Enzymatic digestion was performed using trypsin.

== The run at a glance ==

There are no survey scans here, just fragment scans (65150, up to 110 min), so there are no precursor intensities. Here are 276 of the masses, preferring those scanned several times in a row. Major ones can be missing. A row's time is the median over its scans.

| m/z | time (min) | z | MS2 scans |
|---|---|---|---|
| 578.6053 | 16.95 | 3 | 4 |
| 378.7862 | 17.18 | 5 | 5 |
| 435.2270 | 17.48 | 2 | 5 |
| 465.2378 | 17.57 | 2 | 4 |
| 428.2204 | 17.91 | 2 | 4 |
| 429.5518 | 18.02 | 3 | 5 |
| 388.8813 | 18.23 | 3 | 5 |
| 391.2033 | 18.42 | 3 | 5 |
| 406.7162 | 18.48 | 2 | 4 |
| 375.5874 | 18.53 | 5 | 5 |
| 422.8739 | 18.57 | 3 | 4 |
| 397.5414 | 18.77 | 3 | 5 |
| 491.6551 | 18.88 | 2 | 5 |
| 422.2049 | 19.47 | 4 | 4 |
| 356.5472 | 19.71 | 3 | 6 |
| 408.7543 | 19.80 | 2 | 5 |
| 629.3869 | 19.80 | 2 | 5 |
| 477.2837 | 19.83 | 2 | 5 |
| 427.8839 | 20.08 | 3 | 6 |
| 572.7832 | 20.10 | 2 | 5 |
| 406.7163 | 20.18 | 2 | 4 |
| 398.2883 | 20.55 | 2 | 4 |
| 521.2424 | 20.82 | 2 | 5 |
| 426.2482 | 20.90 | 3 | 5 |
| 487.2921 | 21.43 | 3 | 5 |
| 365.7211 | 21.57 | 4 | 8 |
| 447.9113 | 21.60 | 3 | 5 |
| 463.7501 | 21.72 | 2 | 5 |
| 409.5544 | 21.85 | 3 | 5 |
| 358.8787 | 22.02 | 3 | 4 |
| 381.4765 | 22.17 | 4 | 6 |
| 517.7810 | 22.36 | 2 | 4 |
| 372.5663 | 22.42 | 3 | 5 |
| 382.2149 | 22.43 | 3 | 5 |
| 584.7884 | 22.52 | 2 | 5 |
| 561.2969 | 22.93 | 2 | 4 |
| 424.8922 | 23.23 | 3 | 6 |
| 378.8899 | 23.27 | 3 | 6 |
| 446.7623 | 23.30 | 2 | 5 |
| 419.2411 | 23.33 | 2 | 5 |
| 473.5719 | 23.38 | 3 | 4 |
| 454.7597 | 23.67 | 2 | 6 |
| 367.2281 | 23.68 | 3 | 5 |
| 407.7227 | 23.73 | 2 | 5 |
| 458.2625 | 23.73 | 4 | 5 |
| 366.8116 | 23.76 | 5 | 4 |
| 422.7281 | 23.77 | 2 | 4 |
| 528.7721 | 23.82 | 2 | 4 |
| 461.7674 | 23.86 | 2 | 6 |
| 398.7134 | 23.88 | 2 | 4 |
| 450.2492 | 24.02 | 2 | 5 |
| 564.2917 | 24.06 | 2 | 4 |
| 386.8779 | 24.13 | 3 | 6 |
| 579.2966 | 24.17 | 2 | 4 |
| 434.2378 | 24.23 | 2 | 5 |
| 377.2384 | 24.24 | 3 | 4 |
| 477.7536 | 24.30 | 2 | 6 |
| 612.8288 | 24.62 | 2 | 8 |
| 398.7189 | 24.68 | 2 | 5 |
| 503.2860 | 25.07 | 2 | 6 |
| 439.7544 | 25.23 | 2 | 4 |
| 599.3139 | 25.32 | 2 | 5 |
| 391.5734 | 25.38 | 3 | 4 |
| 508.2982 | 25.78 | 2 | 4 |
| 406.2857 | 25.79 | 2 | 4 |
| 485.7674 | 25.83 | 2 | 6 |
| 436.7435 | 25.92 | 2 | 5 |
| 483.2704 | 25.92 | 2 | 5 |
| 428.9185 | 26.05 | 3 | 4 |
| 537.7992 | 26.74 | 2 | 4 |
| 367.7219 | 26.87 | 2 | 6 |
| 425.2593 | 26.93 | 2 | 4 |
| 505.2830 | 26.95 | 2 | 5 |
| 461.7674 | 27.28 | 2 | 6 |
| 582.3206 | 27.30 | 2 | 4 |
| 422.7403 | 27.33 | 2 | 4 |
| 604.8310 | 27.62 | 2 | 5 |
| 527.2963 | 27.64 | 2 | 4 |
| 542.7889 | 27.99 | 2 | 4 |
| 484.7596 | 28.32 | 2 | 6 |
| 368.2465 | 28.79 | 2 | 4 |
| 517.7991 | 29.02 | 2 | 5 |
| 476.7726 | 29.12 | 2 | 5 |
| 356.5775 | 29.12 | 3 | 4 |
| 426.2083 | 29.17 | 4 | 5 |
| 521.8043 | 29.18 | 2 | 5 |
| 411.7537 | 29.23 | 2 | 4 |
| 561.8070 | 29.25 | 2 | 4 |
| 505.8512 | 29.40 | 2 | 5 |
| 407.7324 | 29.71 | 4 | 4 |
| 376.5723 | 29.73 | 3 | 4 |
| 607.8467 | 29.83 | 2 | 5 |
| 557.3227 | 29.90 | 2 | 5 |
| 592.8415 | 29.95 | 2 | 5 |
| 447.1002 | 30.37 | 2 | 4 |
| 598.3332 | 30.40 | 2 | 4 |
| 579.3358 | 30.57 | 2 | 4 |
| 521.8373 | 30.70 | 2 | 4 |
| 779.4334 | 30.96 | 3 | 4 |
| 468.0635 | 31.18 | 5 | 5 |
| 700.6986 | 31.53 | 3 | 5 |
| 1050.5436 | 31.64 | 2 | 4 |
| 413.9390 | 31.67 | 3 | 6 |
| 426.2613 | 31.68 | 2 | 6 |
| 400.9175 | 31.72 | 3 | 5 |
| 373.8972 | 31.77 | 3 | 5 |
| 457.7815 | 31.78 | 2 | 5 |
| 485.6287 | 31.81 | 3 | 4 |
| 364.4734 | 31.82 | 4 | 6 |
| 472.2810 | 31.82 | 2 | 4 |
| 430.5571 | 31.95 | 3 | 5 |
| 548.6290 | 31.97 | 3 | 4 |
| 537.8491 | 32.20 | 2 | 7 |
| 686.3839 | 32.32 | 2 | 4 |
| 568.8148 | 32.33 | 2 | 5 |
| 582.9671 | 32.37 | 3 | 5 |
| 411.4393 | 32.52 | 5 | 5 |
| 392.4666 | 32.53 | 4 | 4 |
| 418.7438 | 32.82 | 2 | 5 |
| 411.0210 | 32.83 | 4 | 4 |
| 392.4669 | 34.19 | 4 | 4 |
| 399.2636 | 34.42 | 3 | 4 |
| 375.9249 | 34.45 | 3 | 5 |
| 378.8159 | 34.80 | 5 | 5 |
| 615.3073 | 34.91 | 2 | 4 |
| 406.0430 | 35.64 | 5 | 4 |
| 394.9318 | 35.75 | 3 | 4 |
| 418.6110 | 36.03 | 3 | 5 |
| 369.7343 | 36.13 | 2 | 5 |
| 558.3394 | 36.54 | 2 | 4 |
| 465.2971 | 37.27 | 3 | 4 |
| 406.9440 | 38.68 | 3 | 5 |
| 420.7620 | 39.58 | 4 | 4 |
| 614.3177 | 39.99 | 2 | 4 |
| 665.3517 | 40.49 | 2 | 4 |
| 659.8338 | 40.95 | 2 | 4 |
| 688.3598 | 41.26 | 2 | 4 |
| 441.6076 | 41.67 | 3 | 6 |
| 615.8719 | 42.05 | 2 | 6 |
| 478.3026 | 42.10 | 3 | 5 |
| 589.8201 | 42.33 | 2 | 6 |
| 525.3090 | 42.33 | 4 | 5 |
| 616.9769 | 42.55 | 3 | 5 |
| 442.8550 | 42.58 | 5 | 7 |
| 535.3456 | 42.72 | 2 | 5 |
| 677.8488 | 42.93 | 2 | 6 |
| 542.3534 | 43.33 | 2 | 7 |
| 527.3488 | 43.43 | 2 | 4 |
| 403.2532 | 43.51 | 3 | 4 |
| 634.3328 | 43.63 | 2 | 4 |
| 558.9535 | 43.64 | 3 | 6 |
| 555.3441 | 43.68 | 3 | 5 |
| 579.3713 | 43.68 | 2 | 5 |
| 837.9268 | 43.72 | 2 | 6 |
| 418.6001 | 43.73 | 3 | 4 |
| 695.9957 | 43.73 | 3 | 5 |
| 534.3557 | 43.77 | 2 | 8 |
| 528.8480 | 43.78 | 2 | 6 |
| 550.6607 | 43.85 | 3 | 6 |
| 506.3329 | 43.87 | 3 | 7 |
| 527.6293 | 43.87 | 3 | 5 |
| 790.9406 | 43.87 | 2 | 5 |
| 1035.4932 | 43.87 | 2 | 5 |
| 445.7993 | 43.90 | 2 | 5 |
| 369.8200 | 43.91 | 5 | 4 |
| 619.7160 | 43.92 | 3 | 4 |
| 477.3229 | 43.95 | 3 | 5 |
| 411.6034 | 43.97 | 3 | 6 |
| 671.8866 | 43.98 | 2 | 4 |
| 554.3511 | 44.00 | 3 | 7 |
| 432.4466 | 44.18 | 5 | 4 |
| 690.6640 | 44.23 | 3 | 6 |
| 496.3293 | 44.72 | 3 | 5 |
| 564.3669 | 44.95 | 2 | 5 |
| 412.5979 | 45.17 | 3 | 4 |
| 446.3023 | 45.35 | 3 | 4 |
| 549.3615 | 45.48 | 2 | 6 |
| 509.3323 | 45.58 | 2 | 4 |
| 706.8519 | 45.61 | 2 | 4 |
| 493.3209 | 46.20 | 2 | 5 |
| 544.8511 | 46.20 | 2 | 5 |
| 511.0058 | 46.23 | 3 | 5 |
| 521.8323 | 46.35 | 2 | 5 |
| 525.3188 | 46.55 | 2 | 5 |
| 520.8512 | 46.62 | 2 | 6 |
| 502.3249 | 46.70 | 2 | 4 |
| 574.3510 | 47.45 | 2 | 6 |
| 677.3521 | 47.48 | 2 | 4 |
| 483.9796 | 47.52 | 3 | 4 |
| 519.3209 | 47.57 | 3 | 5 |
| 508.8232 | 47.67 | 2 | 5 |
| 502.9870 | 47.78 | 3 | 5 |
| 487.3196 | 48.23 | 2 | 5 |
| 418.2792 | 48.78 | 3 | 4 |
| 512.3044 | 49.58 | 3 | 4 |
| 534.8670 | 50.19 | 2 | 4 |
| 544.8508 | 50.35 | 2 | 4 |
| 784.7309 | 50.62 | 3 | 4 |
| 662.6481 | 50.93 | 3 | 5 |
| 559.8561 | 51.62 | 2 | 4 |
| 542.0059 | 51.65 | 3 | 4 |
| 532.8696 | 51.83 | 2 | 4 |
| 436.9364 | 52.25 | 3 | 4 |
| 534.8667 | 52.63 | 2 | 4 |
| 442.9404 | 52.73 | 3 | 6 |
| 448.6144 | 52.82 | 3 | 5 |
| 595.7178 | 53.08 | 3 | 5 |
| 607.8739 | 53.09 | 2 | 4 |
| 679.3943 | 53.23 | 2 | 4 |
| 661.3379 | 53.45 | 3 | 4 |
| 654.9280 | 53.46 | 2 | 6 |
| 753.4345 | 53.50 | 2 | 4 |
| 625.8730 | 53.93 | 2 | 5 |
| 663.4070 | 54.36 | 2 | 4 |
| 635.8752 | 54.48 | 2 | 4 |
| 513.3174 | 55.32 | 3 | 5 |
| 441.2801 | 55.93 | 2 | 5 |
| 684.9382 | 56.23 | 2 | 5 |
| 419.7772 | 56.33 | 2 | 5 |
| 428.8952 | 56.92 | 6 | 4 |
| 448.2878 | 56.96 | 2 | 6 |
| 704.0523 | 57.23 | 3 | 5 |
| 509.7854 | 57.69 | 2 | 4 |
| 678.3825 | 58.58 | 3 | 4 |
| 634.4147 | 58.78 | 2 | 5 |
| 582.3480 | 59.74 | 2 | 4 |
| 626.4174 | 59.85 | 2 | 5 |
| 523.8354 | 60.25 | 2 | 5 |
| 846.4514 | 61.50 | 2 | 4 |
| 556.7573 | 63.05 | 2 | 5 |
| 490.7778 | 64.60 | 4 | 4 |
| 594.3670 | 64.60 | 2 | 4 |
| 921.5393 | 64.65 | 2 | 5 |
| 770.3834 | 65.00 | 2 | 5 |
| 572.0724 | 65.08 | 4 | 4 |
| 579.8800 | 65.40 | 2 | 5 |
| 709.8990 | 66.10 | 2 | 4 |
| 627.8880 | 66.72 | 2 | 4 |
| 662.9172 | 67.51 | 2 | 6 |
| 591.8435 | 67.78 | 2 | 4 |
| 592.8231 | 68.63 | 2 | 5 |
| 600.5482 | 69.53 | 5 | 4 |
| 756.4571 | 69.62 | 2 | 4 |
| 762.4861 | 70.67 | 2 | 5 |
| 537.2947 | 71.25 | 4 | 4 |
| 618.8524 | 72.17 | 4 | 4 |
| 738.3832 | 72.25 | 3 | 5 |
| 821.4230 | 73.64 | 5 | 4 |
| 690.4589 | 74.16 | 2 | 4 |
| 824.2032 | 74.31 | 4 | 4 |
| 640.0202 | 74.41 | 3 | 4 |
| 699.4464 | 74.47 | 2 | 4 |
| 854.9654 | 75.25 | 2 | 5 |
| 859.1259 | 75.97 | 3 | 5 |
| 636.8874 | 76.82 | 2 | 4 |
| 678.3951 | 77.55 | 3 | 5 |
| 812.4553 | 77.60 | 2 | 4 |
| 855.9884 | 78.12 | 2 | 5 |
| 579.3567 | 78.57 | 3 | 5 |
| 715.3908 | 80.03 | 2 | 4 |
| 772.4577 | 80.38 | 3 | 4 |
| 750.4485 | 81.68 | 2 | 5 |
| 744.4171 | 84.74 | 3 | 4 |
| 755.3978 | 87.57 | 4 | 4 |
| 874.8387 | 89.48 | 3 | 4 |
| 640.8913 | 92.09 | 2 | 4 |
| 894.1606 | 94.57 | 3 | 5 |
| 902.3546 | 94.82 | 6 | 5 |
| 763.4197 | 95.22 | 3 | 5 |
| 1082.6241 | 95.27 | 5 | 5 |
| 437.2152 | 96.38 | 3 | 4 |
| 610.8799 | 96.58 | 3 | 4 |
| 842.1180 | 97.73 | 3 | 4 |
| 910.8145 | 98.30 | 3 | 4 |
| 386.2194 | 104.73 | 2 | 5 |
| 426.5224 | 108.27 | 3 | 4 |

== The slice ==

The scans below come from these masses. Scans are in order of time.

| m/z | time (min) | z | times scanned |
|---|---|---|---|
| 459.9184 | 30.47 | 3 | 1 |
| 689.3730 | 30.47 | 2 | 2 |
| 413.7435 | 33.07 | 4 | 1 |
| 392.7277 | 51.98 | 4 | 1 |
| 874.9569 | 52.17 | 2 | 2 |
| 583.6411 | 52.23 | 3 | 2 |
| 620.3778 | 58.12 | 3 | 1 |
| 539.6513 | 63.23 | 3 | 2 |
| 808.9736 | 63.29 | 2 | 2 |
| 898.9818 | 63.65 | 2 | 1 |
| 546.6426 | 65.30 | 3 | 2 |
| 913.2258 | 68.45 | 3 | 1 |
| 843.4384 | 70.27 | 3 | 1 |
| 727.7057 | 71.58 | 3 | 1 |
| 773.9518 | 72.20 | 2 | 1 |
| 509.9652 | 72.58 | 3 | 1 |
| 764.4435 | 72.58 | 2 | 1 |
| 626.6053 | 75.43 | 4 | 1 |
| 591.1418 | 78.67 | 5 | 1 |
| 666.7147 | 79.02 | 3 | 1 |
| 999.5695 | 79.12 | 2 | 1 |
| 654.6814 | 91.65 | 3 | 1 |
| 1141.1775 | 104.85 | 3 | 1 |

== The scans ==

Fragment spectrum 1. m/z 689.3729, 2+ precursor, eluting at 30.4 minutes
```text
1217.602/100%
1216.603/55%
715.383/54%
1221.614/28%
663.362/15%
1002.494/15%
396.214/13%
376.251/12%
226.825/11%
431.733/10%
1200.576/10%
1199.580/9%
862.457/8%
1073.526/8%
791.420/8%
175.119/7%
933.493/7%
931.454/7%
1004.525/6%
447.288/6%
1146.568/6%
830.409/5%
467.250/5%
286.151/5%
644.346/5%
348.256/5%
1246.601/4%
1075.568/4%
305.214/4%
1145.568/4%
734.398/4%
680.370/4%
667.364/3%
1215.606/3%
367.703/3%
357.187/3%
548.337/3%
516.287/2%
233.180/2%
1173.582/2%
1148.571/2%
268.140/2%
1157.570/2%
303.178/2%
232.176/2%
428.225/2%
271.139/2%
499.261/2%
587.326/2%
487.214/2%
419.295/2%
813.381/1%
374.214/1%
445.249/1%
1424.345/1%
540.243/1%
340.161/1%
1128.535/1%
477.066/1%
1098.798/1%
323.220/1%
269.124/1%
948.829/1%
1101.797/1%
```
Ion assignments: 175.119 (y1) | 271.139 (int(AAQ)) | 286.151 (y2-NH3) | 303.178 (y2) | 305.214 (tag ion) | 348.256 (a1) | 357.187 (y3-NH3) | 374.214 (y3) | 376.251 (b1) | 419.295 (a2) | 428.225 (y4-NH3) | 445.249 (y4) | 447.288 (b2) | 499.261 (y5-NH3) | 516.287 (y5) | 548.337 (b3) | 587.326 (y6) | 644.346 (y7) | 663.362 (b4) | 680.370 (precursor-H2O^2+) | 715.383 (y8) | 734.398 (b5) | 791.420 (b6) | 813.381 (y9-NH3) | 830.409 (y9) | 862.457 (b7) | 931.454 (y10) | 933.493 (b8) | 1002.494 (y11) | 1004.525 (b9) | 1075.568 (b10)
Interpretation: [TMTpro]-AATDAGAAAAQR, probability 99%

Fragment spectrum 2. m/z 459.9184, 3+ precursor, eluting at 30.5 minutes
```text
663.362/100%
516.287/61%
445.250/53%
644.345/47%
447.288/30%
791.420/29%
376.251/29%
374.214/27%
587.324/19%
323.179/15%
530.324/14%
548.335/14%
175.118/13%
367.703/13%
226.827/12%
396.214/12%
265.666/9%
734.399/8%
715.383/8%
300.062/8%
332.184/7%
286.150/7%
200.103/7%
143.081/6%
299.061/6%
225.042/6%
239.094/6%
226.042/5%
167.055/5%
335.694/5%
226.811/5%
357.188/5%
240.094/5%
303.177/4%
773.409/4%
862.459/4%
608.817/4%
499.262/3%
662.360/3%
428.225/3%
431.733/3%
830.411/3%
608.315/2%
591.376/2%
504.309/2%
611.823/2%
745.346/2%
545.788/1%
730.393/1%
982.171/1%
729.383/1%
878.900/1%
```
Same neutral mass as scan 1, at another charge and at about the same time. Recurring here: that scan's y2, y3, y4, y5, y6, y7, y8 and y9.
Ion assignments: 143.081 (int(AA)) | 175.118 (y1) | 200.103 (int(AQ)) | 286.150 (y2-NH3) | 303.177 (y2) | 357.188 (y3-NH3) | 374.214 (y3) | 376.251 (b1) | 428.225 (y4-NH3) | 445.250 (y4) | 447.288 (b2) | 499.262 (y5-NH3) | 516.287 (y5) | 530.324 (b3-H2O) | 548.335 (b3) | 587.324 (y6) | 644.345 (y7) | 663.362 (b4) | 715.383 (y8) | 734.399 (b5) | 773.409 (b6-H2O) | 791.420 (b6) | 830.411 (y9) | 862.459 (b7)
Interpretation: [TMTpro]-AATDAGAAAAQR, probability 99%

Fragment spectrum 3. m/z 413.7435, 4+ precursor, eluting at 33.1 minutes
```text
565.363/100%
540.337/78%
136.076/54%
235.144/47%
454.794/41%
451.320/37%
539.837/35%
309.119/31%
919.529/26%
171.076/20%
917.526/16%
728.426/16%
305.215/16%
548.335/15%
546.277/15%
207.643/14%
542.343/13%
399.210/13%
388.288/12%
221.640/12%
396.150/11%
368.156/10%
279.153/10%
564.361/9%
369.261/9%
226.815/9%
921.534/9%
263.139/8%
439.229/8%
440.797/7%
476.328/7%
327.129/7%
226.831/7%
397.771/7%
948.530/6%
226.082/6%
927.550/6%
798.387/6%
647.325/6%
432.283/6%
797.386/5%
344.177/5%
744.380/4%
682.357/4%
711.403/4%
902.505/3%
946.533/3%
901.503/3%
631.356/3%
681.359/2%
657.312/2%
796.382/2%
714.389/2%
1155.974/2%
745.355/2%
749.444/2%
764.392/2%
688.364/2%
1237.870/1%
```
Ion assignments: 305.215 (tag ion) | 369.261 (b1^2+) | 397.771 (b2^2+) | 399.210 (y3) | 454.794 (b3^2+) | 546.277 (y4) | 647.325 (y5) | 744.380 (y6)
Interpretation: [TMTpro]-K[TMTpro]GNPTFHSR, probability 90%

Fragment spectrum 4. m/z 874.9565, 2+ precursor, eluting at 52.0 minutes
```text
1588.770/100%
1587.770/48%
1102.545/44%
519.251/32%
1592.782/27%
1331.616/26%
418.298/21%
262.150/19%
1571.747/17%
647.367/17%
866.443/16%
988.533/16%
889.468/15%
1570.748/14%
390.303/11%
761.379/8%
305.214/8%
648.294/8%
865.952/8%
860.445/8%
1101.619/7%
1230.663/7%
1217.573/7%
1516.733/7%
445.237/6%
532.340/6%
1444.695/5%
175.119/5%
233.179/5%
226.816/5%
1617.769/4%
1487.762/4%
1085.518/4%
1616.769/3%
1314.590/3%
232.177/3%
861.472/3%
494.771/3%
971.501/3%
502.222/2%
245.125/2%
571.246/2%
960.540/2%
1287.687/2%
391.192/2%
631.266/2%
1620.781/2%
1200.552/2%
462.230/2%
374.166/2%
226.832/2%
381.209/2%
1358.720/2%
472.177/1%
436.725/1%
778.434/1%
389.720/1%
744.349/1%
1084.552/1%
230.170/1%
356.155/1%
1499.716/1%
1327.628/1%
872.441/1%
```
Ion assignments: 175.119 (y1) | 245.125 (y2-NH3) | 262.150 (y2) | 305.214 (tag ion) | 374.166 (y3-NH3) | 390.303 (a1) | 391.192 (y3) | 418.298 (b1) | 462.230 (y4) | 472.177 (int(NDNQ)) | 502.222 (y5-NH3) | 519.251 (y5) | 532.340 (b2) | 631.266 (y6-NH3) | 647.367 (b3) | 648.294 (y6) | 744.349 (y7-NH3) | 761.379 (y7) | 860.445 (y8) | 861.472 (a5) | 865.952 (precursor-H2O^2+) | 866.443 (precursor-NH3^2+) | 872.441 (b5-NH3) | 889.468 (b5) | 960.540 (a6) | 971.501 (b6-NH3) | 988.533 (b6) | 1085.518 (y10-NH3) | 1101.619 (b7) | 1102.545 (y10) | 1200.552 (y11-NH3) | 1217.573 (y11) | 1230.663 (b8) | 1287.687 (b9) | 1314.590 (y12-NH3) | 1331.616 (y12) | 1358.720 (b10) | 1487.762 (b11)
Interpretation: [TMTpro]-INDNQVIEGAESR, probability 99%

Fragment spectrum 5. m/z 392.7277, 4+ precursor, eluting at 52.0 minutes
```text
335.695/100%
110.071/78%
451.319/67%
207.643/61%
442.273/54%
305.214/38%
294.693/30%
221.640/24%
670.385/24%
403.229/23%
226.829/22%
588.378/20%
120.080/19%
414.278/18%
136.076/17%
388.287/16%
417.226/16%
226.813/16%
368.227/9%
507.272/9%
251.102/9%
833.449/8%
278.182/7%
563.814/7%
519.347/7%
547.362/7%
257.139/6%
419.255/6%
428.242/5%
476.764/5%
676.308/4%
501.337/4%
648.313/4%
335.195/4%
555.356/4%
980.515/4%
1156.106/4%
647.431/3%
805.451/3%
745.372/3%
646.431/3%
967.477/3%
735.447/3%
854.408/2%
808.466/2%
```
Ion assignments: 110.071 (imm H) | 120.080 (imm F) | 136.076 (imm Y) | 221.640 (b1^2+) | 278.182 (b2^2+) | 294.693 (y2^2+) | 305.214 (tag ion) | 335.695 (b3^2+) | 368.227 (y3^2+) | 414.278 (a1) | 417.226 (b4^2+) | 442.273 (b1) | 451.319 (y1) | 507.272 (y5^2+) | 555.356 (b2) | 563.814 (y6^2+) | 588.378 (y2) | 670.385 (b3) | 735.447 (y3) | 805.451 (a4) | 833.449 (b4) | 980.515 (b5)
Interpretation: [TMTpro]-HLDYFHK[TMTpro], probability 99%

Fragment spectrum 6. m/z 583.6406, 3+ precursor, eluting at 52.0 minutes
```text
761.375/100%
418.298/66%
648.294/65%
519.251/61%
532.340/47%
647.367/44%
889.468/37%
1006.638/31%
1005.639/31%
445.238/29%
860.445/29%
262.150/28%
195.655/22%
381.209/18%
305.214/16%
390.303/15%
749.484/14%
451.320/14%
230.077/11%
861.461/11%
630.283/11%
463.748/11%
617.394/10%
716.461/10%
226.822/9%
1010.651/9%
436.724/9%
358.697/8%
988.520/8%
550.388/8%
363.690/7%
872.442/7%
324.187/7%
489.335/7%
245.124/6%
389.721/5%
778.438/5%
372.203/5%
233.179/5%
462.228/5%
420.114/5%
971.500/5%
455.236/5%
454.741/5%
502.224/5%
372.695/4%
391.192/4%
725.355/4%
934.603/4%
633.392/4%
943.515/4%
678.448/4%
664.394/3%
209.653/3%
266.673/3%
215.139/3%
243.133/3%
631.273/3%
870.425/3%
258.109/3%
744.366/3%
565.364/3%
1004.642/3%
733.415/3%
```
The same neutral mass as scan 4, in a different charge state and at about the same time. The peaks in common include that scan's b5, y2, y3, y4, y5, y6, y7 and y8.
Ion assignments: 215.139 (int(IE-CO)) | 230.077 (int(ND)) | 243.133 (int(IE)) | 245.124 (y2-NH3) | 258.109 (int(EGA)) | 262.150 (y2) | 305.214 (tag ion) | 390.303 (a1) | 391.192 (y3) | 418.298 (b1) | 462.228 (y4) | 502.224 (y5-NH3) | 519.251 (y5) | 532.340 (b2) | 630.283 (y6-H2O) | 647.367 (b3) | 648.294 (y6) | 761.375 (y7) | 860.445 (y8) | 872.442 (b5-NH3) | 889.468 (b5)
Interpretation: [TMTpro]-INDNQVIEGAESR, probability 99%

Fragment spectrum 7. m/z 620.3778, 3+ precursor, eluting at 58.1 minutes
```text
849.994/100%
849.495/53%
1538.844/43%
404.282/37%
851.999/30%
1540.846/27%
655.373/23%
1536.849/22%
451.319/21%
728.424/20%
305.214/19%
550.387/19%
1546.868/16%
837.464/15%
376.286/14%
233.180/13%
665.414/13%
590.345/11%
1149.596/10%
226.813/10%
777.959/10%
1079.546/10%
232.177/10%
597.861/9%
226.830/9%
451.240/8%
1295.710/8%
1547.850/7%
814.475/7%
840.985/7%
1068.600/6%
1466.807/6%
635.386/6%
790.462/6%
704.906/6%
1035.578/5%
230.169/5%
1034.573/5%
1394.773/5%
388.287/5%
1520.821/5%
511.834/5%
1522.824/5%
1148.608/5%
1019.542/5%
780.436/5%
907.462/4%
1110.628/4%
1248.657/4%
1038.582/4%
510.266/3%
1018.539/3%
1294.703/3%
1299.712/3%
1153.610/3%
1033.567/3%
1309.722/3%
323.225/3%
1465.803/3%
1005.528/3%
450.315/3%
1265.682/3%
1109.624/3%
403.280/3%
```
Ion assignments: 305.214 (tag ion) | 376.286 (a1) | 404.282 (b1) | 451.319 (y1) | 511.834 (b3^2+) | 550.387 (y2) | 597.861 (b5^2+) | 635.386 (y6^2+) | 655.373 (b6^2+) | 665.414 (y3) | 704.906 (b7^2+) | 728.424 (y7^2+) | 780.436 (y4) | 837.464 (y5)
Interpretation: [TMTpro]-VWK[TMTpro]GDDVK[TMTpro], probability 99%

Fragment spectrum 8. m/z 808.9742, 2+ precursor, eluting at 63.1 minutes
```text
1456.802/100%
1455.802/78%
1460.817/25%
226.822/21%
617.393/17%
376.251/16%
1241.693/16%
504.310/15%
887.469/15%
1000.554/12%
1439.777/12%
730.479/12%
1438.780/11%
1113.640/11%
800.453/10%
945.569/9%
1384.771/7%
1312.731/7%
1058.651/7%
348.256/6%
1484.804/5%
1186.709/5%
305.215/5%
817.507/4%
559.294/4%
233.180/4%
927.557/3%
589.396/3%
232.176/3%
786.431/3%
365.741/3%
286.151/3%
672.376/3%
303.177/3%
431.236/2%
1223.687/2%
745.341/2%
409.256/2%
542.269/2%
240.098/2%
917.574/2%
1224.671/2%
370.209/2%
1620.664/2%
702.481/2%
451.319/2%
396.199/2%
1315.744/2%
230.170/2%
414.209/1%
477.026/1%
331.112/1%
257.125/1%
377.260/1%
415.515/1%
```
Ion assignments: 286.151 (y2-NH3) | 303.177 (y2) | 305.215 (tag ion) | 348.256 (a1) | 370.209 (int(QIQ)) | 376.251 (b1) | 414.209 (y3-NH3) | 431.236 (y3) | 504.310 (b2) | 542.269 (y4-NH3) | 559.294 (y4) | 589.396 (a3) | 617.393 (b3) | 672.376 (y5) | 702.481 (a4) | 730.479 (b4) | 817.507 (b5) | 887.469 (y7) | 917.574 (a6) | 927.557 (b6-H2O) | 945.569 (b6) | 1000.554 (y8) | 1058.651 (b7) | 1113.640 (y9) | 1186.709 (b8) | 1223.687 (y10-H2O) | 1224.671 (y10-NH3) | 1241.693 (y10)
Interpretation: [TMTpro]-AQLLSQIQQQR, probability 99%

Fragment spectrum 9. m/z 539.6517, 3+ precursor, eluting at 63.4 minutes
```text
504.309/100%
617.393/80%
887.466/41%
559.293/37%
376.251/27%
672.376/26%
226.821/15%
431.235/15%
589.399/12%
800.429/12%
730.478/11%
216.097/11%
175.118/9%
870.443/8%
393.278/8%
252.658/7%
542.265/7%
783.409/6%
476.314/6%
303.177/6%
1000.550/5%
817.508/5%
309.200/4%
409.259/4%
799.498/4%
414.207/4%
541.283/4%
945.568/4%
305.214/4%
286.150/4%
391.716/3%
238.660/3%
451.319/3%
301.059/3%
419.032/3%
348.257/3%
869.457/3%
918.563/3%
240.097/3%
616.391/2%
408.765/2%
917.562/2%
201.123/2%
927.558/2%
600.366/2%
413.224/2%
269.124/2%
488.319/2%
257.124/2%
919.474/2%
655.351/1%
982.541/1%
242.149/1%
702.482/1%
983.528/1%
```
Same neutral mass as scan 8, at another charge and at about the same time. The peaks in common include that scan's b5, b6, y2, y3, y4, y5, y7 and y8.
Ion assignments: 175.118 (y1) | 201.123 (int(LS)) | 216.097 (int(SQ)) | 242.149 (int(QL)) | 257.124 (int(QQ)) | 286.150 (y2-NH3) | 303.177 (y2) | 305.214 (tag ion) | 348.257 (a1) | 376.251 (b1) | 413.224 (y3-H2O) | 414.207 (y3-NH3) | 431.235 (y3) | 476.314 (a2) | 504.309 (b2) | 541.283 (y4-H2O) | 542.265 (y4-NH3) | 559.293 (y4) | 589.399 (a3) | 600.366 (b3-NH3) | 617.393 (b3) | 655.351 (y5-NH3) | 672.376 (y5) | 702.482 (a4) | 730.478 (b4) | 783.409 (y6-NH3) | 799.498 (b5-H2O) | 800.429 (y6) | 817.508 (b5) | 869.457 (y7-H2O) | 870.443 (y7-NH3) | 887.466 (y7) | 927.558 (b6-H2O) | 945.568 (b6) | 982.541 (y8-H2O) | 983.528 (y8-NH3) | 1000.550 (y8)
Interpretation: [TMTpro]-AQLLSQIQQQR, probability 99%

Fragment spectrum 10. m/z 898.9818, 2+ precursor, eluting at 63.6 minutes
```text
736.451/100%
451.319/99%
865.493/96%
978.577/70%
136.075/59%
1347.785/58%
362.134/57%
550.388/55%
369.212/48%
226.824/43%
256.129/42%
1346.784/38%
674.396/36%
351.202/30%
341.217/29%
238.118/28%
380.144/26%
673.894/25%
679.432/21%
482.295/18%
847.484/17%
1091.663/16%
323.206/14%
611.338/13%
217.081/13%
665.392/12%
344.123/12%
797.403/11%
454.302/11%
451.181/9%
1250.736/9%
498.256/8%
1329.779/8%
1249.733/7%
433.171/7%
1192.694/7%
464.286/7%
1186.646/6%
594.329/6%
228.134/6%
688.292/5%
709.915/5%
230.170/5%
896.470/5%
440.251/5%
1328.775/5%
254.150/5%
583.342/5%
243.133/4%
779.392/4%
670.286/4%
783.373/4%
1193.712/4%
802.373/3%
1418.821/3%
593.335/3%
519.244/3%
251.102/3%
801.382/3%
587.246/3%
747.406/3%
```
Ion assignments: 136.075 (imm Y) | 217.081 (b2) | 238.118 (int(PGT-H2O)) | 243.133 (int(IE)) | 251.102 (int(SY)) | 256.129 (int(PGT)) | 362.134 (b3-H2O) | 369.212 (int(PGTI)) | 380.144 (b3) | 433.171 (b4-H2O) | 451.181 (b4) | 451.319 (y1) | 482.295 (int(PGTII)) | 550.388 (y2) | 587.246 (b6-H2O) | 611.338 (int(PGTIIE)) | 673.894 (y10^2+) | 674.396 (y10^2+ 13C) | 679.432 (y3) | 688.292 (b7-H2O) | 736.451 (y4) | 801.382 (b8-H2O) | 847.484 (y5-H2O) | 865.493 (y5) | 978.577 (y6) | 1091.663 (y7) | 1249.733 (y9) | 1250.736 (y9 13C) | 1328.775 (y10-H2O) | 1346.784 (y10) | 1347.785 (y10 13C)
Interpretation: ESYAPGTIIEGEVK[TMTpro], probability 99%

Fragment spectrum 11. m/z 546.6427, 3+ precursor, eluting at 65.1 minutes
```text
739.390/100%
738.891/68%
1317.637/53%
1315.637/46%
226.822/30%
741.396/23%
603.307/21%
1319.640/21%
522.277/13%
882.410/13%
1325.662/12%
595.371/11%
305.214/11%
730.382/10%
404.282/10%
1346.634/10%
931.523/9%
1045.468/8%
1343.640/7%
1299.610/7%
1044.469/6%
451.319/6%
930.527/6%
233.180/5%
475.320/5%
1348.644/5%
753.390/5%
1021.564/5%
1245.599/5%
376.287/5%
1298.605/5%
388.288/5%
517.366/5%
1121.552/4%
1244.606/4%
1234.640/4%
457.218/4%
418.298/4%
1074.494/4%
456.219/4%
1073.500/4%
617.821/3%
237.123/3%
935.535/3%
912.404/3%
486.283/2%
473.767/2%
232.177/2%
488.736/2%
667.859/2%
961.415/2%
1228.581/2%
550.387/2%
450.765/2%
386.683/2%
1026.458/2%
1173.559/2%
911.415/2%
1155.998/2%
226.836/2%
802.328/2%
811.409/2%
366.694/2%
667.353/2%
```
Ion assignments: 305.214 (tag ion) | 366.694 (y4^2+) | 376.287 (a1) | 404.282 (b1) | 451.319 (y1) | 488.736 (y6-NH3^2+) | 517.366 (b2) | 595.371 (y3) | 617.821 (y9^2+) | 1121.552 (y8) | 1234.640 (y9)
Interpretation: [TMTpro]-VLGANFDGSK[TMTpro], carrying a sodium ion in place of a proton (+21.982 Da) at an undetermined site, probability 30%; or something unlisted, probability 70%

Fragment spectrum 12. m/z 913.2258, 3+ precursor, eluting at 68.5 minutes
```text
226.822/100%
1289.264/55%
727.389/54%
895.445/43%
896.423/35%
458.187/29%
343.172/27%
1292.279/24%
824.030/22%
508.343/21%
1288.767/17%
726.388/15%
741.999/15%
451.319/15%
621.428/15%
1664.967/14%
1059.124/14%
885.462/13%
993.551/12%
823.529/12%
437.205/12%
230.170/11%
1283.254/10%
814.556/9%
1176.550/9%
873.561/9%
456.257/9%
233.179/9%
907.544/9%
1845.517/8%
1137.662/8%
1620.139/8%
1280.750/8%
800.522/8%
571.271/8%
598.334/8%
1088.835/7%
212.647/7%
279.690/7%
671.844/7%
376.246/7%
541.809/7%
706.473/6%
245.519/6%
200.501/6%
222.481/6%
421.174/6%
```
Ion assignments: 451.319 (y1) | 508.343 (y2) | 621.428 (y3) | 706.473 (b4^2+) | 741.999 (b5^2+) | 823.529 (b6^2+) | 824.030 (b6^2+ 13C) | 907.544 (precursor-NH3^3+) | 993.551 (y6) | 1059.124 (b10^2+)
Interpretation: [TMTpro]-K[TMTpro]K[TMTpro]IEAYVNEEIGK[TMTpro], probability 99%

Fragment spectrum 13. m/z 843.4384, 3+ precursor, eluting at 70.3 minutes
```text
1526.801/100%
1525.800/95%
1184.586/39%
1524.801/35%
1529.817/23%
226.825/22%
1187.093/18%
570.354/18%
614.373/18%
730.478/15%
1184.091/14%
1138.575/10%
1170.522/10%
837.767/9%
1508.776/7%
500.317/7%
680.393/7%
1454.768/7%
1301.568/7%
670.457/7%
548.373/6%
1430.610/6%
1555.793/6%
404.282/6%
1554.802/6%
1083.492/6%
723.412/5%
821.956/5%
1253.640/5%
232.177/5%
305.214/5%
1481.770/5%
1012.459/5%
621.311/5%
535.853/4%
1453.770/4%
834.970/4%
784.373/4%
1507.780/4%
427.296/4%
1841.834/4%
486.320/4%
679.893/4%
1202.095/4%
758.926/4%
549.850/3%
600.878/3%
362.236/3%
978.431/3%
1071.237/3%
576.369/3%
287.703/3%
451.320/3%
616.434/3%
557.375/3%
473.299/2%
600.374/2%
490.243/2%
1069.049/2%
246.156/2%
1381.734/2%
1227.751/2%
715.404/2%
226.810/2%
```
Ion assignments: 246.156 (y2) | 287.703 (b2^2+) | 305.214 (tag ion) | 490.243 (y4-NH3) | 500.317 (b6^2+) | 549.850 (b7^2+) | 557.375 (b2-NH3) | 614.373 (b8^2+) | 621.311 (y5) | 670.457 (b3-NH3) | 679.893 (b9^2+) | 723.412 (b10^2+) | 758.926 (b11^2+) | 784.373 (y6) | 837.767 (precursor-NH3^3+) | 1012.459 (y8) | 1083.492 (y9) | 1170.522 (y10) | 1301.568 (y11) | 1430.610 (y12) | 1841.834 (y16)
Interpretation: [TMTpro]-LRLPSQVEMSANNYNNFAR, probability 99%

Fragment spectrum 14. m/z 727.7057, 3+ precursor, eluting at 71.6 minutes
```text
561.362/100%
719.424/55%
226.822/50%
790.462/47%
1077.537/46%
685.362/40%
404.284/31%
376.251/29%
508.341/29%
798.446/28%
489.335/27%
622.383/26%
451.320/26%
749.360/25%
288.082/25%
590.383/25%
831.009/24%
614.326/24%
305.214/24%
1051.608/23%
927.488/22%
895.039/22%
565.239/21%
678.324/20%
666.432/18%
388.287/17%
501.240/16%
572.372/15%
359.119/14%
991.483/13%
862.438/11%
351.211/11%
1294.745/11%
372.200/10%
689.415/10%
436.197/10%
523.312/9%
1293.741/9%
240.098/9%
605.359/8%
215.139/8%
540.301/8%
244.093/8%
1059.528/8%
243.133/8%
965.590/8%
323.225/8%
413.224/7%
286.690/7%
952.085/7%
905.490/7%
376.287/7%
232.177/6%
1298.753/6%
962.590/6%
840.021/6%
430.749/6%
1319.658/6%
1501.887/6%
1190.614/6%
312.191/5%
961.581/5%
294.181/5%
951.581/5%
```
Ion assignments: 244.093 (int(AN[Deamidated]G)) | 288.082 (int(N[Deamidated]GD)) | 305.214 (tag ion) | 359.119 (int(AN[Deamidated]GD)) | 372.200 (y3-CH4SO) | 376.251 (b1) | 436.197 (y3) | 489.335 (b2) | 501.240 (y4-CH4SO) | 565.239 (y4) | 572.372 (b3-H2O) | 590.383 (b3) | 614.326 (y5-CH4SO) | 678.324 (y5) | 685.362 (y6-CH4SO) | 719.424 (b4) | 749.360 (y6) | 790.462 (b5) | 798.446 (y7-CH4SO) | 862.438 (y7) | 905.490 (b6) | 927.488 (y8-CH4SO) | 991.483 (y8) | 1059.528 (b8-H2O) | 1077.537 (b8) | 1190.614 (b9) | 1319.658 (b10)
Interpretation: [TMTpro]-ALTEAN[Deamidated]GDIELAIENM[Oxidation]R, probability 98%

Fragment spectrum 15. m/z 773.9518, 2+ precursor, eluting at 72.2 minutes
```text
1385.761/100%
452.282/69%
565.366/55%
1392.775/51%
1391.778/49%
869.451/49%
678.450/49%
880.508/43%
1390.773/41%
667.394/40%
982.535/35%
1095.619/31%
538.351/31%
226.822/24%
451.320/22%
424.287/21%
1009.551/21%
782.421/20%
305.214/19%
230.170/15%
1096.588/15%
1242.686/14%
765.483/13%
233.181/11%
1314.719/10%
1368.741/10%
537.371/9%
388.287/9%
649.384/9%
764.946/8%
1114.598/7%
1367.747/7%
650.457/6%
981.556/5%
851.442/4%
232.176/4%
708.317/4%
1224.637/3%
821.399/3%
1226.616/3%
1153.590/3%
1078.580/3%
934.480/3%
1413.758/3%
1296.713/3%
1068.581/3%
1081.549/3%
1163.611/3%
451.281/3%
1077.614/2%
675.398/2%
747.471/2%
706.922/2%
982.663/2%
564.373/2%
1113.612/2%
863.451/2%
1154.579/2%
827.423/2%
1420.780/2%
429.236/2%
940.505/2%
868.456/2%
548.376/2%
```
Ion assignments: 305.214 (tag ion) | 424.287 (a1) | 429.236 (int(LLSD)) | 451.320 (y1) | 452.282 (b1) | 537.371 (a2) | 538.351 (y2) | 565.366 (b2) | 649.384 (y3-H2O) | 650.457 (a3) | 667.394 (y3) | 678.450 (b3) | 747.471 (b4-H2O) | 764.946 (precursor-H2O^2+) | 765.483 (b4) | 782.421 (y4) | 851.442 (y5-H2O) | 869.451 (y5) | 880.508 (b5) | 981.556 (a6) | 982.535 (y6) | 1009.551 (b6) | 1068.581 (a7) | 1077.614 (y7-H2O) | 1078.580 (b7-H2O) | 1095.619 (y7) | 1096.588 (b7)
Interpretation: [TMTpro]-FLLSDESK[TMTpro], probability 99%

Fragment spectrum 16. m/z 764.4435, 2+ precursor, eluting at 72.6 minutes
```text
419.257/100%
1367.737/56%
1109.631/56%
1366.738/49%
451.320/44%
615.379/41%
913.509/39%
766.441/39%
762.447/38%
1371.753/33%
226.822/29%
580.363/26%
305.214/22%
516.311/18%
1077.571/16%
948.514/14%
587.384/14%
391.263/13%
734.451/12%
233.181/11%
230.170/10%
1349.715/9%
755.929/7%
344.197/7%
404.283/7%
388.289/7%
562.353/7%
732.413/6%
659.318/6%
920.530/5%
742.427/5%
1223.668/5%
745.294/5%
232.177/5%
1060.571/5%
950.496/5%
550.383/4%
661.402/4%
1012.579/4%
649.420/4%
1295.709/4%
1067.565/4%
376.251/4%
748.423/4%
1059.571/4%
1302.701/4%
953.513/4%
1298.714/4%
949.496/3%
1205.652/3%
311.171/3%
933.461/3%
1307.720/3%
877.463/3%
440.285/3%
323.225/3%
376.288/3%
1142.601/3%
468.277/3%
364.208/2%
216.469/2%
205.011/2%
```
Ion assignments: 305.214 (tag ion) | 344.197 (int(PVF)) | 391.263 (a1) | 419.257 (b1) | 451.320 (y1) | 516.311 (b2) | 562.353 (y2-H2O) | 580.363 (y2) | 587.384 (a3) | 615.379 (b3) | 659.318 (int(PVFWE)) | 734.451 (a4) | 755.929 (precursor-NH3^2+) | 762.447 (b4) | 766.441 (y3) | 913.509 (y4) | 1012.579 (y5) | 1077.571 (b6) | 1109.631 (y6)
Interpretation: [TMTpro]-NPVFWEK[TMTpro], probability 99%

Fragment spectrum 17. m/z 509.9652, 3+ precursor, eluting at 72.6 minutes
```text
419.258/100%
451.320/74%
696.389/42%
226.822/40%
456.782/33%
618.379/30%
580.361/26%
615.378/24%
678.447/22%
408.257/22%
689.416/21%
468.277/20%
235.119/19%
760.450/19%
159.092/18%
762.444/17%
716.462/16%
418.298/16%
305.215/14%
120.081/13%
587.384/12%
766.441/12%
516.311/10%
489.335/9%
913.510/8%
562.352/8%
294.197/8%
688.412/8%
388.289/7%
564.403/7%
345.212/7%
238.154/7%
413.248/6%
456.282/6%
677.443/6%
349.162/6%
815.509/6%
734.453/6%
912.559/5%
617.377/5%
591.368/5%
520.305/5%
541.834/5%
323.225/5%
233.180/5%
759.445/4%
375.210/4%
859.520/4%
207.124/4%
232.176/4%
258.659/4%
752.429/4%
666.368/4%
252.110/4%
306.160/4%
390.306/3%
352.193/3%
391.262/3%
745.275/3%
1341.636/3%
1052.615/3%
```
The same neutral mass as scan 16, at another charge and at about the same time. Recurring here: scan 16's b1, b2, b3, b4, y1, y2, y3 and y4.
Ion assignments: 120.081 (imm F) | 159.092 (imm W) | 305.215 (tag ion) | 375.210 (y3-NH3^2+) | 391.262 (a1) | 419.258 (b1) | 451.320 (y1) | 516.311 (b2) | 562.352 (y2-H2O) | 580.361 (y2) | 587.384 (a3) | 615.378 (b3) | 734.453 (a4) | 762.444 (b4) | 766.441 (y3) | 913.510 (y4)
Interpretation: [TMTpro]-NPVFWEK[TMTpro], probability 99%
Apparently also in the isolation window: [TMTpro]-IAEAAVVGIPHNIK[TMTpro], 4+, precursor 510.82. Ions: 489.335 (b2) | 564.403 (y2) | 618.379 (b3) | 678.447 (y3) | 689.416 (b4) | 760.450 (b5) | 815.509 (y4) | 859.520 (b6) | 912.559 (y5)

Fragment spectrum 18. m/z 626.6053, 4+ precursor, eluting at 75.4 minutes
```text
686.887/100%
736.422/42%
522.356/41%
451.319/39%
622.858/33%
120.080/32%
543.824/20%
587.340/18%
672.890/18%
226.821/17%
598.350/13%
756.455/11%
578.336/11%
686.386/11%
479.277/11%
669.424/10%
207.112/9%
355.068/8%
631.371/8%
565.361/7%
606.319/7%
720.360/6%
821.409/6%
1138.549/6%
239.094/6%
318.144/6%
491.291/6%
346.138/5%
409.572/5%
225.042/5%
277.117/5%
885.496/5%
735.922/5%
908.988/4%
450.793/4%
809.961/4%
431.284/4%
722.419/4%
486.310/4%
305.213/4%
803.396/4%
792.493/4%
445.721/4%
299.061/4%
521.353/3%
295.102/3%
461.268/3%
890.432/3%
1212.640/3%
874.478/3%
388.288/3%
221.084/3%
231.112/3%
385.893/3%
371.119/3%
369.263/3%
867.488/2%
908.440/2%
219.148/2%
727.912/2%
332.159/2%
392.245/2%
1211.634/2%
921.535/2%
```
Ion assignments: 120.080 (imm F) | 277.117 (int(FE)) | 305.213 (tag ion) | 369.263 (b1^2+) | 450.793 (b2^2+) | 451.319 (y1) | 486.310 (b3^2+) | 522.356 (y2) | 543.824 (b4^2+) | 578.336 (b5-H2O^2+) | 587.340 (b5^2+) | 622.858 (b6^2+) | 669.424 (y3) | 686.887 (b7^2+) | 727.912 (b8-NH3^2+) | 736.422 (b8^2+) | 756.455 (y4) | 809.961 (b9^2+) | 867.488 (y5-H2O) | 874.478 (b10^2+) | 885.496 (y5) | 908.988 (b11-H2O^2+)
Interpretation: [TMTpro]-K[TMTpro]YADSAQVFESFAK[TMTpro], probability 99%

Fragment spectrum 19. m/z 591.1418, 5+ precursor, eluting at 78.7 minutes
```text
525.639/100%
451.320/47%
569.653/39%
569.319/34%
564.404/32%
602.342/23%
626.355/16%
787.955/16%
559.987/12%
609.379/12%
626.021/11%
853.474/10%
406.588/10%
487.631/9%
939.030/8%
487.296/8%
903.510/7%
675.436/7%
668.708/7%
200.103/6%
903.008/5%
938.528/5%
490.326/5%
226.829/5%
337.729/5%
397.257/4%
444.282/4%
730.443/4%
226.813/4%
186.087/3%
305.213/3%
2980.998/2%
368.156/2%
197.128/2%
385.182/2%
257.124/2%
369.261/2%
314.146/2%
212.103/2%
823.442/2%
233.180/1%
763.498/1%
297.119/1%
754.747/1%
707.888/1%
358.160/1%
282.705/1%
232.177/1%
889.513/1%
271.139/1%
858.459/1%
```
Ion assignments: 186.087 (int(AN)) | 200.103 (int(AQ)) | 257.124 (int(ANA)) | 271.139 (int(AQA)) | 282.705 (y2^2+) | 305.213 (tag ion) | 314.146 (int(QAN)) | 358.160 (int(LED)) | 368.156 (int(ETH)) | 369.261 (b1^2+) | 385.182 (int(AQAN)) | 406.588 (b5^3+) | 444.282 (b6^3+) | 451.320 (y1) | 487.296 (b7^3+) | 487.631 (b7^3+ 13C) | 490.326 (b3^2+) | 525.639 (b8^3+) | 564.404 (y2) | 569.319 (b9^3+) | 569.653 (b9^3+ 13C) | 602.342 (b10^3+) | 609.379 (b5^2+) | 626.021 (b11^3+) | 626.355 (b11^3+ 13C) | 668.708 (b12^3+) | 675.436 (y3-NH3) | 730.443 (b7^2+) | 763.498 (y4) | 787.955 (b8^2+) | 853.474 (b9^2+) | 903.008 (b10^2+) | 903.510 (b10^2+ 13C) | 938.528 (b11^2+) | 939.030 (b11^2+ 13C)
Interpretation: [TMTpro]-K[TMTpro]IETHLEDMVAQANAQLK[TMTpro], probability 99%

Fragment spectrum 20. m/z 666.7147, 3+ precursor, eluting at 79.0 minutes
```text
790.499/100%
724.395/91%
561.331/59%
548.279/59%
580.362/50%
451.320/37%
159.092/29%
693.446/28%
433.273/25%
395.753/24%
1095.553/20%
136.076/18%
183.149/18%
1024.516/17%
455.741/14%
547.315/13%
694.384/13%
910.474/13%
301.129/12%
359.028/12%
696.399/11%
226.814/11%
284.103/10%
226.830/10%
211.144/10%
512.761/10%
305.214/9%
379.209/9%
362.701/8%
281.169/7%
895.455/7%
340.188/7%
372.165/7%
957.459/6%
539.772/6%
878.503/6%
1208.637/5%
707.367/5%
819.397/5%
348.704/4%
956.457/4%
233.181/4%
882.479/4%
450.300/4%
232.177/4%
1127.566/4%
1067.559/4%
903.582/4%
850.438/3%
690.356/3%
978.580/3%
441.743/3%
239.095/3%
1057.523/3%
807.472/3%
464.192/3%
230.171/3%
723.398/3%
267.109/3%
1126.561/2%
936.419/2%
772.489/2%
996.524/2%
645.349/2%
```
Ion assignments: 136.076 (imm Y) | 159.092 (imm W) | 183.149 (int(LP-CO)) | 211.144 (int(LP)) | 301.129 (int(WN)) | 305.214 (tag ion) | 340.188 (int(PLE)) | 372.165 (int(WNA)) | 395.753 (y4^2+) | 433.273 (b1) | 451.320 (y1) | 464.192 (int(YWN)) | 561.331 (b2) | 580.362 (y2) | 693.446 (y3) | 696.399 (a3) | 707.367 (b3-NH3) | 724.395 (b3) | 772.489 (y4-H2O) | 790.499 (y4) | 882.479 (a4) | 903.582 (y5) | 910.474 (b4) | 996.524 (a5) | 1024.516 (b5) | 1067.559 (a6) | 1095.553 (b6) | 1208.637 (b7)
Interpretation: [TMTpro]-QQYWNALPLEK[TMTpro], probability 99%

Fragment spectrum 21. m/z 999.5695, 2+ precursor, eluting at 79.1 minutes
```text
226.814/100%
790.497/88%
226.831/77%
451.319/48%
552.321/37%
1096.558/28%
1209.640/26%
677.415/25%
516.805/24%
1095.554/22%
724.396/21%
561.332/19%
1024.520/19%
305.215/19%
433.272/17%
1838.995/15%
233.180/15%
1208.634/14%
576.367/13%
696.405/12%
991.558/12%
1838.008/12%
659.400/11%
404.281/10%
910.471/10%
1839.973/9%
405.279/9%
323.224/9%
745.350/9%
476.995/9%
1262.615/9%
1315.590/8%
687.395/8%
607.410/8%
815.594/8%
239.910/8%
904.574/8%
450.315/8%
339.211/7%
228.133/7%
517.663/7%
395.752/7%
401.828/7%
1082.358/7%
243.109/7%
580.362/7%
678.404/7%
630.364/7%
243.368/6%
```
Same neutral mass as scan 20, at another charge and at about the same time. Shared peaks include scan 20's b3, b4, b5, b6, b7, y1, y2 and y4.
Ion assignments: 305.215 (tag ion) | 405.279 (a1) | 433.272 (b1) | 451.319 (y1) | 561.332 (b2) | 580.362 (y2) | 696.405 (a3) | 724.396 (b3) | 790.497 (y4) | 910.471 (b4) | 1024.520 (b5) | 1095.554 (b6) | 1096.558 (b6 13C) | 1208.634 (b7)
Interpretation: [TMTpro]-QQYWNALPLEK[TMTpro], probability 95%

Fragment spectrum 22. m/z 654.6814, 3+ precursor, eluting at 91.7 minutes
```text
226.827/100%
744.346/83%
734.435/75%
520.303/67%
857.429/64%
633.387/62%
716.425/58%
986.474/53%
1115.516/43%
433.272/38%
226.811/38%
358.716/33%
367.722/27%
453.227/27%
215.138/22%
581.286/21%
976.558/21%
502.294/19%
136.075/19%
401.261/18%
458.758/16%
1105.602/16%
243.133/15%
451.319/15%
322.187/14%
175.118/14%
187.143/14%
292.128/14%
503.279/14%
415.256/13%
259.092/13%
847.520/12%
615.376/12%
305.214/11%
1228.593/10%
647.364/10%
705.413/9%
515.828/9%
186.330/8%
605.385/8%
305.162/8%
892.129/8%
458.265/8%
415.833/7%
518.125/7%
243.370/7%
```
Ion assignments: 136.075 (imm Y) | 175.118 (y1) | 187.143 (int(LT-CO)) | 215.138 (int(LT)) | 243.133 (int(LE)) | 259.092 (int(EE)) | 292.128 (int(YQ)) | 305.162 (y2-NH3) | 305.214 (tag ion) | 322.187 (y2) | 415.256 (int(SLTL)) | 433.272 (b1) | 453.227 (y3) | 502.294 (b2-H2O) | 503.279 (b2-NH3) | 520.303 (b2) | 581.286 (y4) | 615.376 (b3-H2O) | 633.387 (b3) | 716.425 (b4-H2O) | 734.435 (b4) | 744.346 (y5) | 847.520 (b5) | 857.429 (y6) | 976.558 (b6) | 986.474 (y7) | 1105.602 (b7) | 1115.516 (y8) | 1228.593 (y9)
Interpretation: [TMTpro]-QSLTLEELYQMFR, probability 99%

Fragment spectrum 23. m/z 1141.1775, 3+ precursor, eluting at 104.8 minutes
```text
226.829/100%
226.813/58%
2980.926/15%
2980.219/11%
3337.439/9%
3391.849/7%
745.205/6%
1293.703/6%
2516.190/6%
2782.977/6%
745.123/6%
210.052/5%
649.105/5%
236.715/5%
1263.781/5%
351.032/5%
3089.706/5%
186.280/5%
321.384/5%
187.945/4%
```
Ion assignments: -
Interpretation: no reliable match

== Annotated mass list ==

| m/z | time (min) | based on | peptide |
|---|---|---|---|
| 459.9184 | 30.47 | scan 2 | [TMTpro]-AATDAGAAAAQR |
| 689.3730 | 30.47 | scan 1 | [TMTpro]-AATDAGAAAAQR |
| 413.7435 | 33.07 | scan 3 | [TMTpro]-K[TMTpro]GNPTFHSR |
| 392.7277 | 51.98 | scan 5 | [TMTpro]-HLDYFHK[TMTpro] |
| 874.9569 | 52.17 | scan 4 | [TMTpro]-INDNQVIEGAESR |
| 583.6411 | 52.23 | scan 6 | [TMTpro]-INDNQVIEGAESR |
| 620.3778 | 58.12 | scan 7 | [TMTpro]-VWK[TMTpro]GDDVK[TMTpro] |
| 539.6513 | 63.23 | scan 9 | [TMTpro]-AQLLSQIQQQR |
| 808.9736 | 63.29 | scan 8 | [TMTpro]-AQLLSQIQQQR |
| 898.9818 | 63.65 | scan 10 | ESYAPGTIIEGEVK[TMTpro] |
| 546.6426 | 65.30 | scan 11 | [TMTpro]-VLGANFDGSK[TMTpro] + a sodium ion in place of a proton (+21.982 Da) (site open) (only a guess) |
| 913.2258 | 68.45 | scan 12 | [TMTpro]-K[TMTpro]K[TMTpro]IEAYVNEEIGK[TMTpro] |
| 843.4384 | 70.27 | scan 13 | [TMTpro]-LRLPSQVEMSANNYNNFAR |
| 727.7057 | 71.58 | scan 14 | [TMTpro]-ALTEAN[Deamidated]GDIELAIENM[Oxidation]R |
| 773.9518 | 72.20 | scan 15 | [TMTpro]-FLLSDESK[TMTpro] |
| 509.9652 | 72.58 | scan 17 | [TMTpro]-NPVFWEK[TMTpro] |
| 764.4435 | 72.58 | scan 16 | [TMTpro]-NPVFWEK[TMTpro] |
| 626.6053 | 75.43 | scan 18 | [TMTpro]-K[TMTpro]YADSAQVFESFAK[TMTpro] |
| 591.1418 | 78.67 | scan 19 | [TMTpro]-K[TMTpro]IETHLEDMVAQANAQLK[TMTpro] |
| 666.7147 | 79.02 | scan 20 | [TMTpro]-QQYWNALPLEK[TMTpro] |
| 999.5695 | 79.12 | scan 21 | [TMTpro]-QQYWNALPLEK[TMTpro] |
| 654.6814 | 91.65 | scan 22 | [TMTpro]-QSLTLEELYQMFR |
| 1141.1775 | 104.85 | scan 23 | unknown |